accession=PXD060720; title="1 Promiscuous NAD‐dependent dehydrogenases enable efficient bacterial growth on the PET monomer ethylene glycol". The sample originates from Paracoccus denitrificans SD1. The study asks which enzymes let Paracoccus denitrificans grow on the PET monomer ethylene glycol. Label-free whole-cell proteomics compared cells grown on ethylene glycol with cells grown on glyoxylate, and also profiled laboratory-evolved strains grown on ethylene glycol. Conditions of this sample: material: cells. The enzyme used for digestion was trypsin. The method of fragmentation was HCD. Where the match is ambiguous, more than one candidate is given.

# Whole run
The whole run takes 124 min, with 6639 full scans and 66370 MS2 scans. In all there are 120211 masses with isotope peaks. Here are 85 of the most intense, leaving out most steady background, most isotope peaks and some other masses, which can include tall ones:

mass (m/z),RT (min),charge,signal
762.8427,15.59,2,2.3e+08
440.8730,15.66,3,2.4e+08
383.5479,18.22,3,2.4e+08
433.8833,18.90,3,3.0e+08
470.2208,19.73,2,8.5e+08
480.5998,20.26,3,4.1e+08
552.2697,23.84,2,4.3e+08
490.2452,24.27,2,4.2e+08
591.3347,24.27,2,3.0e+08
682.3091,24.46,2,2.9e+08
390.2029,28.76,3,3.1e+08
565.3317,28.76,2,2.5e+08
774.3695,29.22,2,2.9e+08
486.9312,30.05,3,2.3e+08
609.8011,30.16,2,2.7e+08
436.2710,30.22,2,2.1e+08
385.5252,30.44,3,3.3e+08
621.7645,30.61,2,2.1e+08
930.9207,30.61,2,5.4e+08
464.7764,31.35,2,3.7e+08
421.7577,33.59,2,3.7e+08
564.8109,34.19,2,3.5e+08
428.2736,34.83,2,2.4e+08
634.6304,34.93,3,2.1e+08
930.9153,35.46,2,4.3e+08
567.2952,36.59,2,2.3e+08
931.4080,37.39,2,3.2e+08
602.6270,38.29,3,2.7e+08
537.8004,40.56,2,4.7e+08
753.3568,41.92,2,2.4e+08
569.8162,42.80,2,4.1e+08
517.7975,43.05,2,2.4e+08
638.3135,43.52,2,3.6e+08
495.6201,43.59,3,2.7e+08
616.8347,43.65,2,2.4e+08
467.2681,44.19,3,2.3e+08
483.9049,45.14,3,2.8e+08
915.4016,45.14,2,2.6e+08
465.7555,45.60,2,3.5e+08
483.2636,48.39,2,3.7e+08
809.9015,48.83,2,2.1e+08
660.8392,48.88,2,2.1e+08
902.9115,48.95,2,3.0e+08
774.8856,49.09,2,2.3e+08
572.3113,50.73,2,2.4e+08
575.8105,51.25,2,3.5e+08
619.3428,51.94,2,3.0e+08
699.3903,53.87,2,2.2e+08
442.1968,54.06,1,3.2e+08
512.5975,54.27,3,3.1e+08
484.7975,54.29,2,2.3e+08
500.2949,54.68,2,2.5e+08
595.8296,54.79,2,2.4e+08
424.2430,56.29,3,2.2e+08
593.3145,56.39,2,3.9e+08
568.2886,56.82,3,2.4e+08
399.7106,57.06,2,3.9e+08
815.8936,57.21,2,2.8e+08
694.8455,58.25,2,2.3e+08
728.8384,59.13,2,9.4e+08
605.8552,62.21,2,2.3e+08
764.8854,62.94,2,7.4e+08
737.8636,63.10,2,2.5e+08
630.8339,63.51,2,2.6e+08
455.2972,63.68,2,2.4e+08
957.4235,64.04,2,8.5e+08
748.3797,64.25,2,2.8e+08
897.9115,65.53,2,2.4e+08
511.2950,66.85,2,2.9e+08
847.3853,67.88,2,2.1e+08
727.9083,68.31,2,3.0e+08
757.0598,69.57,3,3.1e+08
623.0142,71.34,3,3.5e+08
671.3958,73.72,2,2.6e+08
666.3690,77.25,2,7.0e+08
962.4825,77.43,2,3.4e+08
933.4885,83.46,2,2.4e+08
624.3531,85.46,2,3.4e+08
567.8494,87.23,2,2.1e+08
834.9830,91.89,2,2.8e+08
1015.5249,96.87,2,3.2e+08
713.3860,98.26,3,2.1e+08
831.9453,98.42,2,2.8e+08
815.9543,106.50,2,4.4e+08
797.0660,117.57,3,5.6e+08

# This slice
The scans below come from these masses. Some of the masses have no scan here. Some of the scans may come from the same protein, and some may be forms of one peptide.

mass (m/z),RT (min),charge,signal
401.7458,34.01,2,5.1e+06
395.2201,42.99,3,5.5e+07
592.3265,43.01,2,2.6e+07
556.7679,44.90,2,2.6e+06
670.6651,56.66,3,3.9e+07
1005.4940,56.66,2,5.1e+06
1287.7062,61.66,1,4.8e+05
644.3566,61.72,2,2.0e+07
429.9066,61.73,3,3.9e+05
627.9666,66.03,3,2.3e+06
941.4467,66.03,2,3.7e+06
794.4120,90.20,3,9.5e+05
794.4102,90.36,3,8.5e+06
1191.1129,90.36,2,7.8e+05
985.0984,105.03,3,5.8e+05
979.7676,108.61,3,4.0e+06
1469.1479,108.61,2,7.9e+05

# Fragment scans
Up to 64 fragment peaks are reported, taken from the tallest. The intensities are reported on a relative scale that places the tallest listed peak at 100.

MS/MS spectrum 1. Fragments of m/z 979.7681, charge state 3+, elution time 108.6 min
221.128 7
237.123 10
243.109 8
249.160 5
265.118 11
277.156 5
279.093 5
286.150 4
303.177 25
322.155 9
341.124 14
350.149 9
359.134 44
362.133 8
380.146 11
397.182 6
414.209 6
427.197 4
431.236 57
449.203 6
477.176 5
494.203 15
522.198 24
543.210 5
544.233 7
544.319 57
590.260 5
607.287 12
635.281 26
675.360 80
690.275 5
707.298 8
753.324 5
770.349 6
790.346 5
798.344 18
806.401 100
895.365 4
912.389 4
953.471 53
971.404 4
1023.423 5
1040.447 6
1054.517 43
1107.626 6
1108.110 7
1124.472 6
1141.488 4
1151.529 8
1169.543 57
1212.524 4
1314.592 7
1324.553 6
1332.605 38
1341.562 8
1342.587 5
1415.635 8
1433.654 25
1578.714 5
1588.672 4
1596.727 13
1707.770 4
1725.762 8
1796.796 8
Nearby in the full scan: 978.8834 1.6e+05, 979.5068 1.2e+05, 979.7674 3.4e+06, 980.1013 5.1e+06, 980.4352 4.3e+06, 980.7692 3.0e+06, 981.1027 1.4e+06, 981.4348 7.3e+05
Best match: GDWYLYNQTAEYTYDTFMMIQQR (confidence 99%)
Source protein: TRAP dicarboxylate transporter-DctP subunit (Pden_1563, A1B2B9)
Peak annotations: 303.18 y2, 431.24 y3, 544.32 y4, 675.36 y5, 806.40 y6, 953.47 y7, 1054.52 y8, 1169.54 y9, 1332.61 y10, 1433.65 y11, 1596.73 y12, 1725.76 y13, 1796.80 y14, 359.13 b3, 522.20 b4, 635.28 b5, 798.34 b6, 912.39 b7, 1040.45 b8, 1141.49 b9, 1212.52 b10, 1341.56 b11, 286.15 y2-17, 414.21 y3-17, 1151.53 y9-18, 1314.59 y10-18, 1415.64 y11-18, 1578.71 y12-18, 790.35 y12-17^2, 341.12 b3-18, 895.37 b7-17, 1023.42 b8-17, 1124.47 b9-17, 1324.55 b11-17, 1588.67 b13-17, 494.20 a4, 607.29 a5, 770.35 a6, 237.12 int(YT-28), 243.11 int(NQ), 249.16 int(YL-28), 265.12 int(YT), 277.16 int(YL), 322.16 int(WY-28), 350.15 int(WY), 362.13 int(TYD-18), 380.15 int(TYD), 543.21 int(YTYD)

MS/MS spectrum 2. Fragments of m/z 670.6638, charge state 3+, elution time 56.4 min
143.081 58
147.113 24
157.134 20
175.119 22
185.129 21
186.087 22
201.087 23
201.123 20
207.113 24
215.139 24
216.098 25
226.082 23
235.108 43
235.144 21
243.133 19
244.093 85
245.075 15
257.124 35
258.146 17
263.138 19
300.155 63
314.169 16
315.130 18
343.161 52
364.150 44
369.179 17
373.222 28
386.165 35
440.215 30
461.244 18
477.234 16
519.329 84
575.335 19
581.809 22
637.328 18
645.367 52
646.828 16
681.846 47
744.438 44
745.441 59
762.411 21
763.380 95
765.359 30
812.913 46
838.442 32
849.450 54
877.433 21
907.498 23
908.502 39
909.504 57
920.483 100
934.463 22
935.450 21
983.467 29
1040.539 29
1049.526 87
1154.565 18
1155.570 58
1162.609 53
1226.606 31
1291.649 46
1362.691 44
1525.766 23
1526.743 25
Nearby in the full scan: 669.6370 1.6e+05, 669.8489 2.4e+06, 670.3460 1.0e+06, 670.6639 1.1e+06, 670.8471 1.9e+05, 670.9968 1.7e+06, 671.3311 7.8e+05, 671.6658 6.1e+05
Best match: AANEVYAELEASNEPFKK (confidence 99%)
Source protein: TRAP dicarboxylate transporter-DctP subunit (Pden_1563, A1B2B9)
Peak annotations: 147.11 y1, 519.33 y4, 762.41 y6, 849.45 y7, 920.48 y8, 1049.53 y9, 1162.61 y10, 581.81 y10^2, 1291.65 y11, 1362.69 y12, 681.85 y12^2, 1525.77 y13, 763.38 y13^2, 812.91 y14^2, 877.43 y15^2, 934.46 y16^2, 143.08 b2, 257.12 b3, 386.17 b4, 637.33 y11-18^2, 186.09 int(AN), 201.09 int(AE), 207.11 int(YA-28), 215.14 int(EL-28), 216.10 int(NE-28), 226.08 int(NE-18), 235.11 int(YA), 235.14 int(VY-28), 243.13 int(EL), 244.09 int(NE), 263.14 int(VY), 314.17 int(AEL), 315.13 int(ANE), 343.16 int(NEV), 364.15 int(YAE), 373.22 int(PFK), 477.23 int(YAEL)
Probable second peptide in the scan: IADMYVALNTAR, 2+, precursor 669.35. Ions: 175.12 y1, 185.13 b2, 300.16 b3, 461.24 y4, 645.37 y6, 744.44 y7, 907.50 y8

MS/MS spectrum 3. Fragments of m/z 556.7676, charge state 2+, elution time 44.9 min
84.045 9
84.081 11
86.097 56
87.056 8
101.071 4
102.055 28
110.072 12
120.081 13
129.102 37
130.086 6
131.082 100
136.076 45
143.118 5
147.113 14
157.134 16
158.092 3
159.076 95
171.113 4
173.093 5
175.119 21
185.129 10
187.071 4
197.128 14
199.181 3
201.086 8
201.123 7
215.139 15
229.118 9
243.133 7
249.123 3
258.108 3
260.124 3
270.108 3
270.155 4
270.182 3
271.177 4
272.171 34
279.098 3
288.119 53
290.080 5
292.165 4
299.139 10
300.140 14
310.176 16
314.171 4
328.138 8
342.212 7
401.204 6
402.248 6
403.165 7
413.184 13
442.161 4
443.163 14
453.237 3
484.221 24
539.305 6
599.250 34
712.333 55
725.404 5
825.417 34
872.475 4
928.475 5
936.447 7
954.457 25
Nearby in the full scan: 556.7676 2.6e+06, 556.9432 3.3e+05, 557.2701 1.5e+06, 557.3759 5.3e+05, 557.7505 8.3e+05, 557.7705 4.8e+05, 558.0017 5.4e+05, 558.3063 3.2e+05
Best match: SAEILDACYK (confidence 90%)
Source protein: TRAP dicarboxylate transporter-DctP subunit (Pden_1563, A1B2B9)
Peak annotations: 147.11 y1, 310.18 y2, 413.18 y3, 484.22 y4, 599.25 y5, 712.33 y6, 825.42 y7, 954.46 y8, 159.08 b2, 288.12 b3, 401.20 b4, 129.10 y1-18, 130.09 y1-17, 292.17 y2-18, 936.45 y8-18, 270.11 b3-18, 131.08 a2, 260.12 a3, 173.09 int(AE-28), 187.07 int(DA), 201.09 int(AE), 201.12 int(LD-28), 215.14 int(EI-28), 229.12 int(LD), 243.13 int(EI), 290.08 int(DAC), 314.17 int(AEI), 403.17 int(LDAC), 84.05 imm E-18, 84.08 imm K-17, 86.10 imm L/I, 102.06 imm E, 136.08 imm Y

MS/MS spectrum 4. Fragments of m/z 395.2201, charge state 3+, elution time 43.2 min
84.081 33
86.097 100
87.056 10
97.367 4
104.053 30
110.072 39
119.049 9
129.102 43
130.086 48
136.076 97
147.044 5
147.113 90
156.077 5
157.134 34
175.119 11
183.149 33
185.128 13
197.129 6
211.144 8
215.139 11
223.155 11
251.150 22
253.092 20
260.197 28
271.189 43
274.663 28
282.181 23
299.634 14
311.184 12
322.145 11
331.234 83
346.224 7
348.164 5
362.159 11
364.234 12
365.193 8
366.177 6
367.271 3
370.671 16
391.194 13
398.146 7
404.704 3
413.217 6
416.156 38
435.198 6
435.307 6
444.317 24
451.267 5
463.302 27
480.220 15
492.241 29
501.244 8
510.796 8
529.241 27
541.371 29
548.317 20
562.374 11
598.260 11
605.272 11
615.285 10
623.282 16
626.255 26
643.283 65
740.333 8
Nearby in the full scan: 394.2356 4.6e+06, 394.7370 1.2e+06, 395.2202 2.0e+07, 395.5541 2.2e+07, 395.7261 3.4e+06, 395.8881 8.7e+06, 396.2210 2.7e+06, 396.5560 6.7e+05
Best match: YDHLNPIALK (confidence 99%)
Source protein: TRAP dicarboxylate transporter-DctP subunit (Pden_1563, A1B2B9)
Peak annotations: 147.11 y1, 260.20 y2, 331.23 y3, 444.32 y4, 541.37 y5, 271.19 y5^2, 510.80 y9^2, 416.16 b3, 529.24 b4, 643.28 b5, 322.15 b5^2, 740.33 b6, 370.67 b6^2, 129.10 y1-18, 130.09 y1-17, 398.15 b3-18, 626.26 b5-17, 362.16 b6-17^2, 501.24 a4, 615.29 a5, 157.13 int(IA-28), 183.15 int(PI-28), 185.13 int(IA), 211.14 int(PI), 223.16 int(HL-28), 251.15 int(HL), 253.09 int(DH), 282.18 int(PIA), 365.19 int(HLN), 366.18 int(DHL), 480.22 int(DHLN), 84.08 imm K-17, 86.10 imm L/I, 87.06 imm N, 110.07 imm H, 136.08 imm Y

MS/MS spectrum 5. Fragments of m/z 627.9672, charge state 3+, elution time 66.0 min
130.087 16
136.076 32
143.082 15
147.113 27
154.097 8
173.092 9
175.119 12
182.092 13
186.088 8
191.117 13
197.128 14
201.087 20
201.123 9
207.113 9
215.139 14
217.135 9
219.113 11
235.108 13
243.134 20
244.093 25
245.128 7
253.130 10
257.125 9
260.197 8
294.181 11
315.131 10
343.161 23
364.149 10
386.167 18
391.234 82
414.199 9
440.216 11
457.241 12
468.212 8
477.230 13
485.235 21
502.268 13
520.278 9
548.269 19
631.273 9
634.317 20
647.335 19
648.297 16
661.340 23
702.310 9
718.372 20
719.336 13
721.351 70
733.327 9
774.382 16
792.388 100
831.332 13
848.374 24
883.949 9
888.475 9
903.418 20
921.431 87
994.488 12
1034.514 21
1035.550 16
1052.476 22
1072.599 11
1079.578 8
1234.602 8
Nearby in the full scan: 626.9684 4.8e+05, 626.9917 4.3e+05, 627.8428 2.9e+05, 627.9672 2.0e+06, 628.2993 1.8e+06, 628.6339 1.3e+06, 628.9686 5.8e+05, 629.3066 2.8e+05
Compared with scan 2, the neutral mass is about 128.09 Da lighter. Shared peaks include scan 2's b2, b3, b4 and y1. Moved by the same mass: scan 2's y4 to 391.23 (y3 here), y6 to 634.32 (y5 here), y7 to 721.35 (y6 here), y8 to 792.39 (y7 here), y9 to 921.43 (y8 here).
Best match: AANEVYAELEASNEPFK (confidence 99%)
Source protein: TRAP dicarboxylate transporter-DctP subunit (Pden_1563, A1B2B9)
Peak annotations: 147.11 y1, 294.18 y2, 391.23 y3, 520.28 y4, 634.32 y5, 721.35 y6, 792.39 y7, 921.43 y8, 1034.51 y9, 1234.60 y11, 143.08 b2, 257.13 b3, 386.17 b4, 485.24 b5, 648.30 b6, 719.34 b7, 848.37 b8, 130.09 y1-17, 502.27 y4-18, 774.38 y7-18, 903.42 y8-18, 468.21 b5-17, 631.27 b6-17, 702.31 b7-17, 457.24 a5, 173.09 int(AE-28), 186.09 int(AN), 201.09 int(AE), 207.11 int(YA-28), 215.14 int(EL-28), 217.14 int(PF-28), 235.11 int(YA), 243.13 int(EL), 244.09 int(NE), 245.13 int(PF), 315.13 int(ANE), 343.16 int(NEV), 364.15 int(YAE), 414.20 int(ANEV), 136.08 imm Y
Probable second peptide in the scan: KGYDALSEGMLAVASGEGK, 3+, precursor 628.31. Ions: 477.23 y5, 548.27 y6, 647.34 y7, 718.37 y8, 1052.48 b10

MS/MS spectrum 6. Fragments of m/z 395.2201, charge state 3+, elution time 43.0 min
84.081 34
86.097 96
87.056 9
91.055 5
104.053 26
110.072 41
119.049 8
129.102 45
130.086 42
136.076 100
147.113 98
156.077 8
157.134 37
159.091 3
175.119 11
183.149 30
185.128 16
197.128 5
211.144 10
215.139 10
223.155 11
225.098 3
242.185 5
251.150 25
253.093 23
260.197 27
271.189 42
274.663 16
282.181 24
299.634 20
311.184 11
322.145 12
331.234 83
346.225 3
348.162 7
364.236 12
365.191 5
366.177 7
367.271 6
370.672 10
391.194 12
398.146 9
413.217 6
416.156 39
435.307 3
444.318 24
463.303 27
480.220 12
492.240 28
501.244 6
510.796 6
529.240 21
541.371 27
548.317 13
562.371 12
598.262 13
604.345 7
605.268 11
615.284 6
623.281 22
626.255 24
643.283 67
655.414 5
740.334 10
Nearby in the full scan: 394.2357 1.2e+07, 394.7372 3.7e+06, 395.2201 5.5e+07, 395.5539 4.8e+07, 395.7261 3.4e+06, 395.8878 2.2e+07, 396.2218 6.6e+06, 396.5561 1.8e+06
Same precursor as scan 4 and at about the same time. The peaks in common include scan 4's b6^2, y1, y2, y3, y4, y5, y5^2 and y9^2.
Best match: YDHLNPIALK (confidence 99%)
Source protein: TRAP dicarboxylate transporter-DctP subunit (Pden_1563, A1B2B9)
Peak annotations: 147.11 y1, 260.20 y2, 331.23 y3, 444.32 y4, 541.37 y5, 271.19 y5^2, 655.41 y6, 510.80 y9^2, 416.16 b3, 529.24 b4, 643.28 b5, 322.15 b5^2, 740.33 b6, 370.67 b6^2, 129.10 y1-18, 130.09 y1-17, 242.19 y2-18, 398.15 b3-18, 626.26 b5-17, 501.24 a4, 615.28 a5, 157.13 int(IA-28), 183.15 int(PI-28), 185.13 int(IA), 211.14 int(PI), 223.16 int(HL-28), 225.10 int(DH-28), 251.15 int(HL), 253.09 int(DH), 282.18 int(PIA), 365.19 int(HLN), 366.18 int(DHL), 480.22 int(DHLN), 84.08 imm K-17, 86.10 imm L/I, 87.06 imm N, 110.07 imm H, 136.08 imm Y

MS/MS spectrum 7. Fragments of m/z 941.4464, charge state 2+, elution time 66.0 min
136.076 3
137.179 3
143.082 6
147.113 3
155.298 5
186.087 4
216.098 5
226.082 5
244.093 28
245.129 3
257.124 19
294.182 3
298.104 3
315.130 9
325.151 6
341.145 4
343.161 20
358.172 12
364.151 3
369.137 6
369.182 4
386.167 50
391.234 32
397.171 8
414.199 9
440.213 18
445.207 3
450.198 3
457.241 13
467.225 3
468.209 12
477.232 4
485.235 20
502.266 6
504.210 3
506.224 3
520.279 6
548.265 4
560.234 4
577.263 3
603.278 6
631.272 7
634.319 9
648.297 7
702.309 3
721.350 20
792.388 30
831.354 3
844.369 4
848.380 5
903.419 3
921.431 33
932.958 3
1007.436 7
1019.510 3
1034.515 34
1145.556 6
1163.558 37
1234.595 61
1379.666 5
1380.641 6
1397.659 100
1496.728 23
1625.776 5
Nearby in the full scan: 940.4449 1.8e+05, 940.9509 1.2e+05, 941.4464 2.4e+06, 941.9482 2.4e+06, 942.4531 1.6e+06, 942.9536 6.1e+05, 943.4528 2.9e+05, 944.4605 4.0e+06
Same neutral mass as scan 5, in a different charge state and at about the same time. The peaks in common include scan 5's y3, y4, y5, y6, y7, y8, y9 and y11.
Best match: AANEVYAELEASNEPFK (confidence 99%)
Source protein: TRAP dicarboxylate transporter-DctP subunit (Pden_1563, A1B2B9)
Peak annotations: 147.11 y1, 294.18 y2, 391.23 y3, 520.28 y4, 634.32 y5, 721.35 y6, 792.39 y7, 921.43 y8, 1034.52 y9, 1163.56 y10, 1234.60 y11, 1397.66 y12, 1496.73 y13, 1625.78 y14, 143.08 b2, 257.12 b3, 386.17 b4, 485.24 b5, 648.30 b6, 848.38 b8, 502.27 y4-18, 903.42 y8-18, 1145.56 y10-18, 1380.64 y12-17, 369.14 b4-17, 467.23 b5-18, 468.21 b5-17, 631.27 b6-17, 702.31 b7-17, 831.35 b8-17, 358.17 a4, 457.24 a5, 186.09 int(AN), 216.10 int(NE-28), 226.08 int(NE-18), 244.09 int(NE), 245.13 int(PF), 315.13 int(ANE), 325.15 int(NEV-18), 341.15 int(NEP), 343.16 int(NEV), 364.15 int(YAE), 414.20 int(ANEV), 477.23 int(YAEL), 506.22 int(NEVY), 136.08 imm Y

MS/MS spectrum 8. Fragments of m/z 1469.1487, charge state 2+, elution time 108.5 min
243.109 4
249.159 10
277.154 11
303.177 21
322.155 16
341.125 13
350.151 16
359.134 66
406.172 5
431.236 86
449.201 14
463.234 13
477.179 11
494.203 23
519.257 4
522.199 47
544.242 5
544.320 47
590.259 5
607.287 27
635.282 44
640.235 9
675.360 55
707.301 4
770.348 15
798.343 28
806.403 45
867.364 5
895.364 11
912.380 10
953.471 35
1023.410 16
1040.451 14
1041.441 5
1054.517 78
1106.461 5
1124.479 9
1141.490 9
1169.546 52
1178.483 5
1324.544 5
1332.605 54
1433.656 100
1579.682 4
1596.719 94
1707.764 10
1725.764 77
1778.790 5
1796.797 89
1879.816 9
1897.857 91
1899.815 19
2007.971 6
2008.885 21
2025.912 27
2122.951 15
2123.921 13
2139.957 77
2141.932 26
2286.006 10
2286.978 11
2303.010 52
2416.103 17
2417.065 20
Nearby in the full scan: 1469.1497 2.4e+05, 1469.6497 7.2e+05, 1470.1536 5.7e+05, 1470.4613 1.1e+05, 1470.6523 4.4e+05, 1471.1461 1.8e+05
The same neutral mass as scan 1, at another charge and at about the same time. Recurring here: that scan's y7, y8, y9, y10, y11, y12, y13 and y14.
Best match: GDWYLYNQTAEYTYDTFMMIQQR (confidence 99%)
Source protein: TRAP dicarboxylate transporter-DctP subunit (Pden_1563, A1B2B9)
Peak annotations: 303.18 y2, 431.24 y3, 544.32 y4, 675.36 y5, 806.40 y6, 953.47 y7, 1054.52 y8, 1169.55 y9, 1332.61 y10, 1433.66 y11, 1596.72 y12, 1725.76 y13, 1796.80 y14, 1897.86 y15, 2025.91 y16, 2139.96 y17, 2303.01 y18, 2416.10 y19, 359.13 b3, 522.20 b4, 635.28 b5, 798.34 b6, 912.38 b7, 1040.45 b8, 1141.49 b9, 1579.68 y12-17, 1707.76 y13-18, 1778.79 y14-18, 2008.89 y16-17, 2286.01 y18-17, 341.13 b3-18, 895.36 b7-17, 1124.48 b9-17, 1324.54 b11-17, 494.20 a4, 607.29 a5, 770.35 a6, 243.11 int(NQ), 249.16 int(YL-28), 277.15 int(YL), 322.16 int(WY-28), 350.15 int(WY), 406.17 int(YNQ), 463.23 int(WYL), 519.26 int(LYNQ)

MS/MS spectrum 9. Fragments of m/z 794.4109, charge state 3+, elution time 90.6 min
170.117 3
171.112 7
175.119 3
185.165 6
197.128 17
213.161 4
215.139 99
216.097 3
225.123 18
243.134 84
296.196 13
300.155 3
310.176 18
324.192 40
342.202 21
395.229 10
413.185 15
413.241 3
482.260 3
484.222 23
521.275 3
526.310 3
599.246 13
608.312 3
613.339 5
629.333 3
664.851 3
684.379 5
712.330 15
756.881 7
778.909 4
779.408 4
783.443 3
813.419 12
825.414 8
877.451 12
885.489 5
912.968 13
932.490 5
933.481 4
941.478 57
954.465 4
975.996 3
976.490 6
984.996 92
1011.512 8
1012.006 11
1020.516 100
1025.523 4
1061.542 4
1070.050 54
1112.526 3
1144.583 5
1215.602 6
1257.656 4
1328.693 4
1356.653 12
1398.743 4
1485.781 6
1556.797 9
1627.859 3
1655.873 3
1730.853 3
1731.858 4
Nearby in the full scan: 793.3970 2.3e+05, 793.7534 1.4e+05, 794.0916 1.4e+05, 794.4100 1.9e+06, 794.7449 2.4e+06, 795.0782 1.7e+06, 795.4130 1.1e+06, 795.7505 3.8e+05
Relative to scan 3, the neutral mass is about 1268.69 Da heavier. Shared peaks include scan 3's y2, y3, y4, y5, y6, y7 and y8. Moved by the same mass: scan 3's b3 to 1556.80 (b15 here).
Best match: ELVASGAQLRPFSAEILDACYK (confidence 90%)
Source protein: TRAP dicarboxylate transporter-DctP subunit (Pden_1563, A1B2B9)
Peak annotations: 310.18 y2, 413.19 y3, 484.22 y4, 599.25 y5, 712.33 y6, 825.41 y7, 954.47 y8, 1112.53 y10, 1356.65 y12, 756.88 y13^2, 813.42 y14^2, 877.45 y15^2, 912.97 y16^2, 941.48 y17^2, 985.00 y18^2, 1020.52 y19^2, 1070.05 y20^2, 243.13 b2, 342.20 b3, 413.24 b4, 1556.80 b15, 778.91 b15^2, 976.00 y18-18^2, 976.49 y18-17^2, 1011.51 y19-18^2, 1012.01 y19-17^2, 1061.54 y20-17^2, 225.12 b2-18, 324.19 b3-18, 395.23 b4-18, 482.26 b5-18, 215.14 a2, 171.11 int(VA), 185.17 int(LV-28), 213.16 int(LV), 216.10 int(ASG), 300.16 int(LDA), 779.41 b15^2 isotope

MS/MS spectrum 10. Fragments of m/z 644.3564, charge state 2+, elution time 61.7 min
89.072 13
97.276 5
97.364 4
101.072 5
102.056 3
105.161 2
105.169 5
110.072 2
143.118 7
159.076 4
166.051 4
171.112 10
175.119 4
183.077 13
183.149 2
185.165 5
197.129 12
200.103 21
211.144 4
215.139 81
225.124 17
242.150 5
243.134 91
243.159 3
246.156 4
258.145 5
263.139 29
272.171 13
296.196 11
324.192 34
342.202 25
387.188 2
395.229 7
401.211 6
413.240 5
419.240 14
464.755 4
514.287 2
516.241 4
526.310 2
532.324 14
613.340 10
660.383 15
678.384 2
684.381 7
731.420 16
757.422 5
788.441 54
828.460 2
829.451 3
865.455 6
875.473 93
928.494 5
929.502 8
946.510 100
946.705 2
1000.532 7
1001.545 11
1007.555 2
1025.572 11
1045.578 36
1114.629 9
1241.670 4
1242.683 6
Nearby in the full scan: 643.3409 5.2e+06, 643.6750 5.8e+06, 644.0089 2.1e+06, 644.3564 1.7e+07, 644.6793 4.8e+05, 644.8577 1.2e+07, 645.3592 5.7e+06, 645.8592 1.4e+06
Against scan 9, this peptide measures about 1093.51 Da lighter. Shared peaks include scan 9's b2, b3 and b4. Moved by the same mass: scan 9's y12 to 263.14 (y2 here).
Best match: ELVASGAQLRPF (confidence 99%)
Source protein: TRAP dicarboxylate transporter-DctP subunit (Pden_1563, A1B2B9)
Peak annotations: 263.14 y2, 419.24 y3, 532.32 y4, 660.38 y5, 731.42 y6, 788.44 y7, 875.47 y8, 946.51 y9, 1045.58 y10, 243.13 b2, 342.20 b3, 413.24 b4, 1025.57 b10, 928.49 y9-18, 464.76 y9-18^2, 514.29 y10-18^2, 225.12 b2-18, 324.19 b3-18, 395.23 b4-18, 1007.56 b10-18, 102.06 a1, 215.14 a2, 143.12 int(VA-28), 159.08 int(AS), 171.11 int(VA), 200.10 int(AQ), 242.15 int(QL), 258.15 int(VAS), 101.07 imm Q

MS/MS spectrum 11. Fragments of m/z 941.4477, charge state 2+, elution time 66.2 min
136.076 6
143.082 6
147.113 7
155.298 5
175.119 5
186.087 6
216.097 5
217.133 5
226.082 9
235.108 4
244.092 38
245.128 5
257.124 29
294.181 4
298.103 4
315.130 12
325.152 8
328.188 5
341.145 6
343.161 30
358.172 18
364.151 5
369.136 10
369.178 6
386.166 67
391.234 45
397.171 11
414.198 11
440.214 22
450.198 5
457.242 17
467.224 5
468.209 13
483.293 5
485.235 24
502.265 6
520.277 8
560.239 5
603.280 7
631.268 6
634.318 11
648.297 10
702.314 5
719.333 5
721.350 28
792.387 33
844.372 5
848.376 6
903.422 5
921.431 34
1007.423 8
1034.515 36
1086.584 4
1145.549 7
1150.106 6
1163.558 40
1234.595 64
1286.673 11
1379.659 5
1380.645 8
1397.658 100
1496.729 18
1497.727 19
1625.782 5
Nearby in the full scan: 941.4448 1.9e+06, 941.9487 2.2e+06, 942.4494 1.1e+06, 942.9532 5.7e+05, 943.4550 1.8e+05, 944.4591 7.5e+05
Same neutral mass as scan 5, in a different charge state and at about the same time. The peaks in common include scan 5's y3, y4, y5, y6, y7, y8, y9 and y11.
Best match: AANEVYAELEASNEPFK (confidence 99%)
Source protein: TRAP dicarboxylate transporter-DctP subunit (Pden_1563, A1B2B9)
Peak annotations: 147.11 y1, 294.18 y2, 391.23 y3, 520.28 y4, 634.32 y5, 721.35 y6, 792.39 y7, 921.43 y8, 1034.52 y9, 1163.56 y10, 1234.60 y11, 1397.66 y12, 1496.73 y13, 1625.78 y14, 143.08 b2, 257.12 b3, 386.17 b4, 485.24 b5, 648.30 b6, 719.33 b7, 848.38 b8, 502.27 y4-18, 903.42 y8-18, 1145.55 y10-18, 1379.66 y12-18, 369.14 b4-17, 467.22 b5-18, 468.21 b5-17, 631.27 b6-17, 702.31 b7-17, 358.17 a4, 457.24 a5, 186.09 int(AN), 216.10 int(NE-28), 217.13 int(PF-28), 226.08 int(NE-18), 235.11 int(YA), 244.09 int(NE), 245.13 int(PF), 315.13 int(ANE), 325.15 int(NEV-18), 341.15 int(NEP), 343.16 int(NEV), 364.15 int(YAE), 414.20 int(ANEV), 136.08 imm Y, 1497.73 y13 isotope

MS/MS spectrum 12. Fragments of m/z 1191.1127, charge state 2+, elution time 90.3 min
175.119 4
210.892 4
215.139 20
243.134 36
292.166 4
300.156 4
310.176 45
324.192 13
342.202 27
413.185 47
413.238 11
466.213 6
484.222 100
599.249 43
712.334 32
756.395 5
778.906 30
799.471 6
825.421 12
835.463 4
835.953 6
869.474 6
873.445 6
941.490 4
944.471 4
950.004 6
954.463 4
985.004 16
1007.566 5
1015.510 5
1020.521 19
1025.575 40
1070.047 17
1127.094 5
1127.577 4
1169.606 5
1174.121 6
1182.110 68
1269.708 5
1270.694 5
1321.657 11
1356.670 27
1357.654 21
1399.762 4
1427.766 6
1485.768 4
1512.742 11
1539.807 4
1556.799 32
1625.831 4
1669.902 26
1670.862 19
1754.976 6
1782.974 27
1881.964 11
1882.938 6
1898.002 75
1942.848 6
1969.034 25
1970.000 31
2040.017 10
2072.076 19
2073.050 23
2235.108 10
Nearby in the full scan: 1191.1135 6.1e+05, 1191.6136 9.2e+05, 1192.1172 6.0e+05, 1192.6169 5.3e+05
Same neutral mass as scan 9, in a different charge state and at about the same time. The peaks in common include scan 9's y5, y6, y7, y8, y12, y17^2, y19^2 and y20^2.
Best match: ELVASGAQLRPFSAEILDACYK (confidence 90%)
Source protein: TRAP dicarboxylate transporter-DctP subunit (Pden_1563, A1B2B9)
Peak annotations: 310.18 y2, 413.19 y3, 484.22 y4, 599.25 y5, 712.33 y6, 825.42 y7, 954.46 y8, 1356.67 y12, 1512.74 y13, 1625.83 y14, 1881.96 y17, 941.49 y17^2, 2040.02 y19, 1020.52 y19^2, 1070.05 y20^2, 243.13 b2, 342.20 b3, 413.24 b4, 756.40 b8, 869.47 b9, 1025.58 b10, 1269.71 b12, 1427.77 b14, 1556.80 b15, 778.91 b15^2, 1669.90 b16, 835.46 b16^2, 1782.97 b17, 1898.00 b18, 1969.03 b19, 2072.08 b20, 2235.11 b21, 292.17 y2-18, 466.21 y4-18, 324.19 b3-18, 1007.57 b10-18, 215.14 a2, 1399.76 a14, 1754.98 a17, 1182.11 precursor-18^2, 300.16 int(LDA)

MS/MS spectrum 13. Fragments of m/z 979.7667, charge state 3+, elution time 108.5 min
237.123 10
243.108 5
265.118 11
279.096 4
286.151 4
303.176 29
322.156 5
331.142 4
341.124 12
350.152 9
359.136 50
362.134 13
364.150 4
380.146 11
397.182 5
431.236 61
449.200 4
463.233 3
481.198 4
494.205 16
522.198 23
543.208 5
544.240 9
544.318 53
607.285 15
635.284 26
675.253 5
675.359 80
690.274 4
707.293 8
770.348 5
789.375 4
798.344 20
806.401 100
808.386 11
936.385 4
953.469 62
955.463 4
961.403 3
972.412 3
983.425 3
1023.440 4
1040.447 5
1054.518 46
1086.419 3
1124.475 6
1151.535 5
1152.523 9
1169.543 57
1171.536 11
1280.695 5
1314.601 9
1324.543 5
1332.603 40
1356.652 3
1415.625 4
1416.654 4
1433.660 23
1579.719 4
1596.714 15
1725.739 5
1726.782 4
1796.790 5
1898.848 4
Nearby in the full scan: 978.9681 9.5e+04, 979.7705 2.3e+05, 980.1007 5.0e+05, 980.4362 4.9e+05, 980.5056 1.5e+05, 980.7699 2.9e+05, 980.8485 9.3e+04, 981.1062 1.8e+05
The same precursor as scan 1 and at about the same time. Shared peaks include that scan's y6, y7, y8, y9, y10, y11, y12 and y14.
Best match: GDWYLYNQTAEYTYDTFMMIQQR (confidence 99%)
Source protein: TRAP dicarboxylate transporter-DctP subunit (Pden_1563, A1B2B9)
Peak annotations: 303.18 y2, 431.24 y3, 544.32 y4, 675.36 y5, 806.40 y6, 953.47 y7, 1054.52 y8, 1169.54 y9, 1332.60 y10, 1433.66 y11, 1596.71 y12, 1796.79 y14, 359.14 b3, 522.20 b4, 635.28 b5, 798.34 b6, 1040.45 b8, 286.15 y2-17, 789.38 y6-17, 1151.54 y9-18, 1152.52 y9-17, 1314.60 y10-18, 341.12 b3-18, 1124.48 b9-17, 1324.54 b11-17, 331.14 a3, 494.21 a4, 607.29 a5, 770.35 a6, 237.12 int(YT-28), 243.11 int(NQ), 265.12 int(YT), 279.10 int(YD), 322.16 int(WY-28), 350.15 int(WY), 362.13 int(TYD-18), 364.15 int(AEY), 380.15 int(TYD), 463.23 int(WYL), 543.21 int(YTYD)

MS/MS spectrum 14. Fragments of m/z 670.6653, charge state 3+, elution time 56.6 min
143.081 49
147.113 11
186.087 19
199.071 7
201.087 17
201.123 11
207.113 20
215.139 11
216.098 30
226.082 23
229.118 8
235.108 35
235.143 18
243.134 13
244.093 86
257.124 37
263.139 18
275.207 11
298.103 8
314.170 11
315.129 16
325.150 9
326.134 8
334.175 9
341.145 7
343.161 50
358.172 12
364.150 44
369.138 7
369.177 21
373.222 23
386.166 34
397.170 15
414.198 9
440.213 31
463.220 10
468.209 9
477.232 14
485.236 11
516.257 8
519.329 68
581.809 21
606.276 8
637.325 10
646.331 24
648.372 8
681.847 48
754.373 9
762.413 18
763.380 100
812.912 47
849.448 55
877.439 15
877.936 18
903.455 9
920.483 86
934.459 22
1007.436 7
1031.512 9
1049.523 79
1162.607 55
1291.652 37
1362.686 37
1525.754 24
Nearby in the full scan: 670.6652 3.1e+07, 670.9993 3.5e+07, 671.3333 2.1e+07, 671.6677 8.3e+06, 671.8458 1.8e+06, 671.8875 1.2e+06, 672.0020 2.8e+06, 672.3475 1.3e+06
Same precursor as scan 2 and at about the same time. Shared peaks include scan 2's y11, y12, y12^2, y13, y13^2, y14^2, y15^2 and y16^2.
Best match: AANEVYAELEASNEPFKK (confidence 99%)
Source protein: TRAP dicarboxylate transporter-DctP subunit (Pden_1563, A1B2B9)
Peak annotations: 147.11 y1, 275.21 y2, 519.33 y4, 648.37 y5, 762.41 y6, 849.45 y7, 920.48 y8, 1049.52 y9, 1162.61 y10, 581.81 y10^2, 1291.65 y11, 646.33 y11^2, 1362.69 y12, 681.85 y12^2, 1525.75 y13, 763.38 y13^2, 812.91 y14^2, 877.44 y15^2, 934.46 y16^2, 143.08 b2, 257.12 b3, 386.17 b4, 485.24 b5, 903.46 y8-17, 1031.51 y9-18, 516.26 y9-18^2, 637.33 y11-18^2, 754.37 y13-18^2, 369.14 b4-17, 468.21 b5-17, 358.17 a4, 186.09 int(AN), 201.09 int(AE), 201.12 int(EV-28), 207.11 int(YA-28), 215.14 int(EL-28), 216.10 int(NE-28), 226.08 int(NE-18), 229.12 int(EV), 235.11 int(YA), 235.14 int(VY-28), 243.13 int(EL), 244.09 int(NE), 263.14 int(VY), 314.17 int(AEL), 315.13 int(ANE), 325.15 int(NEV-18), 334.18 int(VYA), 341.15 int(NEP), 343.16 int(NEV), 364.15 int(YAE), 373.22 int(PFK), 414.20 int(ANEV), 463.22 int(EVYA), 477.23 int(YAEL), 877.94 y15^2 isotope

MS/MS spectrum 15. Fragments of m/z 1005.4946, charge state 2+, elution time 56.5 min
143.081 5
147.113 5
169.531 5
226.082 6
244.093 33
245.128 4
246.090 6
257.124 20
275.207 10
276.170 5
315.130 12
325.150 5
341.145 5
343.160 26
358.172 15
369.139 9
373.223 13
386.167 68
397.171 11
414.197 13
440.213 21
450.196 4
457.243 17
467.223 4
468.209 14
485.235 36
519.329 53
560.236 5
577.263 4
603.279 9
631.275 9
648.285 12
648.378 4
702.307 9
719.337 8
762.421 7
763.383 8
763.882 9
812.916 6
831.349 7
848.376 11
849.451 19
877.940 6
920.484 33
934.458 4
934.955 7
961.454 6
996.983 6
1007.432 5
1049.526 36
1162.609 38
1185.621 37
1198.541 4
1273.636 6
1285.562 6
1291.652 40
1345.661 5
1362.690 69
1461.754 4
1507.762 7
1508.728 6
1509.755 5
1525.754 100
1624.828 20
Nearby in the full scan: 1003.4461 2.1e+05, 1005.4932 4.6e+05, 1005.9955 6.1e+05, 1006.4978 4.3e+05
The same neutral mass as scan 14, in a different charge state and at about the same time. Recurring here: that scan's y9, y10, y11, y12, y13, y13^2, y14^2 and y16^2.
Best match: AANEVYAELEASNEPFKK (confidence 99%)
Source protein: TRAP dicarboxylate transporter-DctP subunit (Pden_1563, A1B2B9)
Peak annotations: 147.11 y1, 275.21 y2, 519.33 y4, 648.38 y5, 762.42 y6, 849.45 y7, 920.48 y8, 1049.53 y9, 1162.61 y10, 1291.65 y11, 1362.69 y12, 1525.75 y13, 763.38 y13^2, 1624.83 y14, 812.92 y14^2, 934.46 y16^2, 143.08 b2, 257.12 b3, 386.17 b4, 485.24 b5, 719.34 b7, 848.38 b8, 961.45 b9, 1273.64 y11-18, 1345.66 y12-17, 1508.73 y13-17, 369.14 b4-17, 467.22 b5-18, 468.21 b5-17, 631.28 b6-17, 702.31 b7-17, 831.35 b8-17, 358.17 a4, 457.24 a5, 996.98 precursor-17^2, 226.08 int(NE-18), 244.09 int(NE), 245.13 int(PF), 276.17 int(FK), 315.13 int(ANE), 325.15 int(NEV-18), 341.15 int(NEP), 343.16 int(NEV), 373.22 int(PFK), 414.20 int(ANEV), 763.88 y13^2 isotope, 934.96 y16^2 isotope

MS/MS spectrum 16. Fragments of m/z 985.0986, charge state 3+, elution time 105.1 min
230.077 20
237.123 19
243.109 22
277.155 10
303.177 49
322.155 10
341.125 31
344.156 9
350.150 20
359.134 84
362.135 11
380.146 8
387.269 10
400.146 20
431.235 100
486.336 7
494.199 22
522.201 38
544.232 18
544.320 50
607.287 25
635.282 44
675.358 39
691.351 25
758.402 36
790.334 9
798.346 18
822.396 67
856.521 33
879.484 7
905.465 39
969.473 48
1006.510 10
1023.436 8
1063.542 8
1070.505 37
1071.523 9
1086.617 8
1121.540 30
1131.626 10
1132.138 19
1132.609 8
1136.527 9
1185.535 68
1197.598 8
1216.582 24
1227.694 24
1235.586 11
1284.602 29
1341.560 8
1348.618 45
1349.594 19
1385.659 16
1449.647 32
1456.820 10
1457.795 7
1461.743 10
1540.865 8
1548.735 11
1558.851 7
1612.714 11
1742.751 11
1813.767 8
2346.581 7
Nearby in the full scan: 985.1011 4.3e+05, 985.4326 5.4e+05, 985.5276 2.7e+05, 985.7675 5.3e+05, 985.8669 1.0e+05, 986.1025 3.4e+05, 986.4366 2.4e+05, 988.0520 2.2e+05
Against scan 8, the neutral mass is about 15.99 Da heavier. The peaks in common include that scan's b3, b4, b5, b6, y2, y3, y4 and y5. Shifted by that mass: scan 8's y6 to 822.40, y7 to 969.47, y8 to 1070.51, y9 to 1185.54, y11 to 1449.65.
Best match: GDWYLYNQTAEYTYDTFM[Oxidation]MIQQR (confidence 65%); else GDWYLYNQTAEYTYDTFMM[Oxidation]IQQR (confidence 35%)
Source protein: TRAP dicarboxylate transporter-DctP subunit (Pden_1563, A1B2B9)
Peak annotations (top candidate): 303.18 y2, 431.24 y3, 544.32 y4, 675.36 y5, 822.40 y6, 969.47 y7, 1070.51 y8, 1185.54 y9, 1449.65 y11, 1612.71 y12, 359.13 b3, 522.20 b4, 635.28 b5, 798.35 b6, 1341.56 b11, 905.47 y7-64, 1006.51 y8-64, 1121.54 y9-64, 1284.60 y10-64, 341.13 b3-18, 494.20 a4, 607.29 a5, 243.11 int(NQ), 277.16 int(YL), 322.16 int(WY-28), 344.16 int(NQT), 350.15 int(WY), 362.14 int(TYD-18), 380.15 int(TYD)

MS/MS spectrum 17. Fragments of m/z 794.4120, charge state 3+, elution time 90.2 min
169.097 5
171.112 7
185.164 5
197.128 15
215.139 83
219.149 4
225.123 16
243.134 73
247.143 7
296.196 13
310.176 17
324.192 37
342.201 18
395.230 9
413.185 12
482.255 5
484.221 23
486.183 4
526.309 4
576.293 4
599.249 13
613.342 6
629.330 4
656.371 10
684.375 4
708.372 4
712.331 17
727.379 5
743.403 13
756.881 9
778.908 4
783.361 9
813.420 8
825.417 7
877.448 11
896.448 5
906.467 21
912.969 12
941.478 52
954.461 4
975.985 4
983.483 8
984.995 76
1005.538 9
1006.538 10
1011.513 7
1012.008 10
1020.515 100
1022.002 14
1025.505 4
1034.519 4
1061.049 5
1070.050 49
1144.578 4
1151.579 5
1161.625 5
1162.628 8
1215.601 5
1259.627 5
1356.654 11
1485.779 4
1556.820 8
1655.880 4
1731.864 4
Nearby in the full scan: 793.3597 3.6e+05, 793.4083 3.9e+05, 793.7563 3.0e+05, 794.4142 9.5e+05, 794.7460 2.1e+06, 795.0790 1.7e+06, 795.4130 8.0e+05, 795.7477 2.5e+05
Same precursor as scan 9 and at about the same time. Shared peaks include scan 9's y13^2, y14^2, y15^2, y16^2, y17^2, y18^2, y19^2 and y20^2.
Best match: ELVASGAQLRPFSAEILDACYK (confidence 90%)
Source protein: TRAP dicarboxylate transporter-DctP subunit (Pden_1563, A1B2B9)
Peak annotations: 310.18 y2, 413.19 y3, 484.22 y4, 599.25 y5, 712.33 y6, 825.42 y7, 954.46 y8, 1025.51 y9, 1356.65 y12, 756.88 y13^2, 813.42 y14^2, 877.45 y15^2, 912.97 y16^2, 941.48 y17^2, 985.00 y18^2, 1020.52 y19^2, 1070.05 y20^2, 243.13 b2, 342.20 b3, 1556.82 b15, 778.91 b15^2, 975.99 y18-18^2, 1011.51 y19-18^2, 1012.01 y19-17^2, 1061.05 y20-18^2, 225.12 b2-18, 324.19 b3-18, 395.23 b4-18, 482.26 b5-18, 215.14 a2, 171.11 int(VA)

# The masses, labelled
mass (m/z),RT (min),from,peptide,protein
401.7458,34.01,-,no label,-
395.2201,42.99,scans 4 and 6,YDHLNPIALK,TRAP dicarboxylate transporter-DctP subunit (A1B2B9)
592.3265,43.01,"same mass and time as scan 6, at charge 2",YDHLNPIALK,TRAP dicarboxylate transporter-DctP subunit (A1B2B9)
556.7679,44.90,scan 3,SAEILDACYK,TRAP dicarboxylate transporter-DctP subunit (A1B2B9)
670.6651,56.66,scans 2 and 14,AANEVYAELEASNEPFKK,TRAP dicarboxylate transporter-DctP subunit (A1B2B9)
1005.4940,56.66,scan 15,AANEVYAELEASNEPFKK,TRAP dicarboxylate transporter-DctP subunit (A1B2B9)
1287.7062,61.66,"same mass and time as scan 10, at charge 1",ELVASGAQLRPF,TRAP dicarboxylate transporter-DctP subunit (A1B2B9)
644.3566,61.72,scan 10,ELVASGAQLRPF,TRAP dicarboxylate transporter-DctP subunit (A1B2B9)
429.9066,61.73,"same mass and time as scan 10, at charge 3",ELVASGAQLRPF,TRAP dicarboxylate transporter-DctP subunit (A1B2B9)
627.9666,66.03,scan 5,AANEVYAELEASNEPFK,TRAP dicarboxylate transporter-DctP subunit (A1B2B9)
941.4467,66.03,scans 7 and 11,AANEVYAELEASNEPFK,TRAP dicarboxylate transporter-DctP subunit (A1B2B9)
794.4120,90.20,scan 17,ELVASGAQLRPFSAEILDACYK,TRAP dicarboxylate transporter-DctP subunit (A1B2B9)
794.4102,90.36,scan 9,ELVASGAQLRPFSAEILDACYK,TRAP dicarboxylate transporter-DctP subunit (A1B2B9)
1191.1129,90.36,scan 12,ELVASGAQLRPFSAEILDACYK,TRAP dicarboxylate transporter-DctP subunit (A1B2B9)
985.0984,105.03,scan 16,GDWYLYNQTAEYTYDTFM[Oxidation]MIQQR (site uncertain),TRAP dicarboxylate transporter-DctP subunit (A1B2B9)
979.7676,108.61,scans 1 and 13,GDWYLYNQTAEYTYDTFMMIQQR,TRAP dicarboxylate transporter-DctP subunit (A1B2B9)
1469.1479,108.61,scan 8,GDWYLYNQTAEYTYDTFMMIQQR,TRAP dicarboxylate transporter-DctP subunit (A1B2B9)

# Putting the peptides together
- Scans 1, 2, 3, 4, 5, 6, 7, 8, 9, 10, 11, 12, 13, 14, 15, 16 and 17: 7 peptides of TRAP dicarboxylate transporter-DctP subunit (Pden_1563, A1B2B9). These scans cover residues 289-338 and 348-370 of its 374 residues.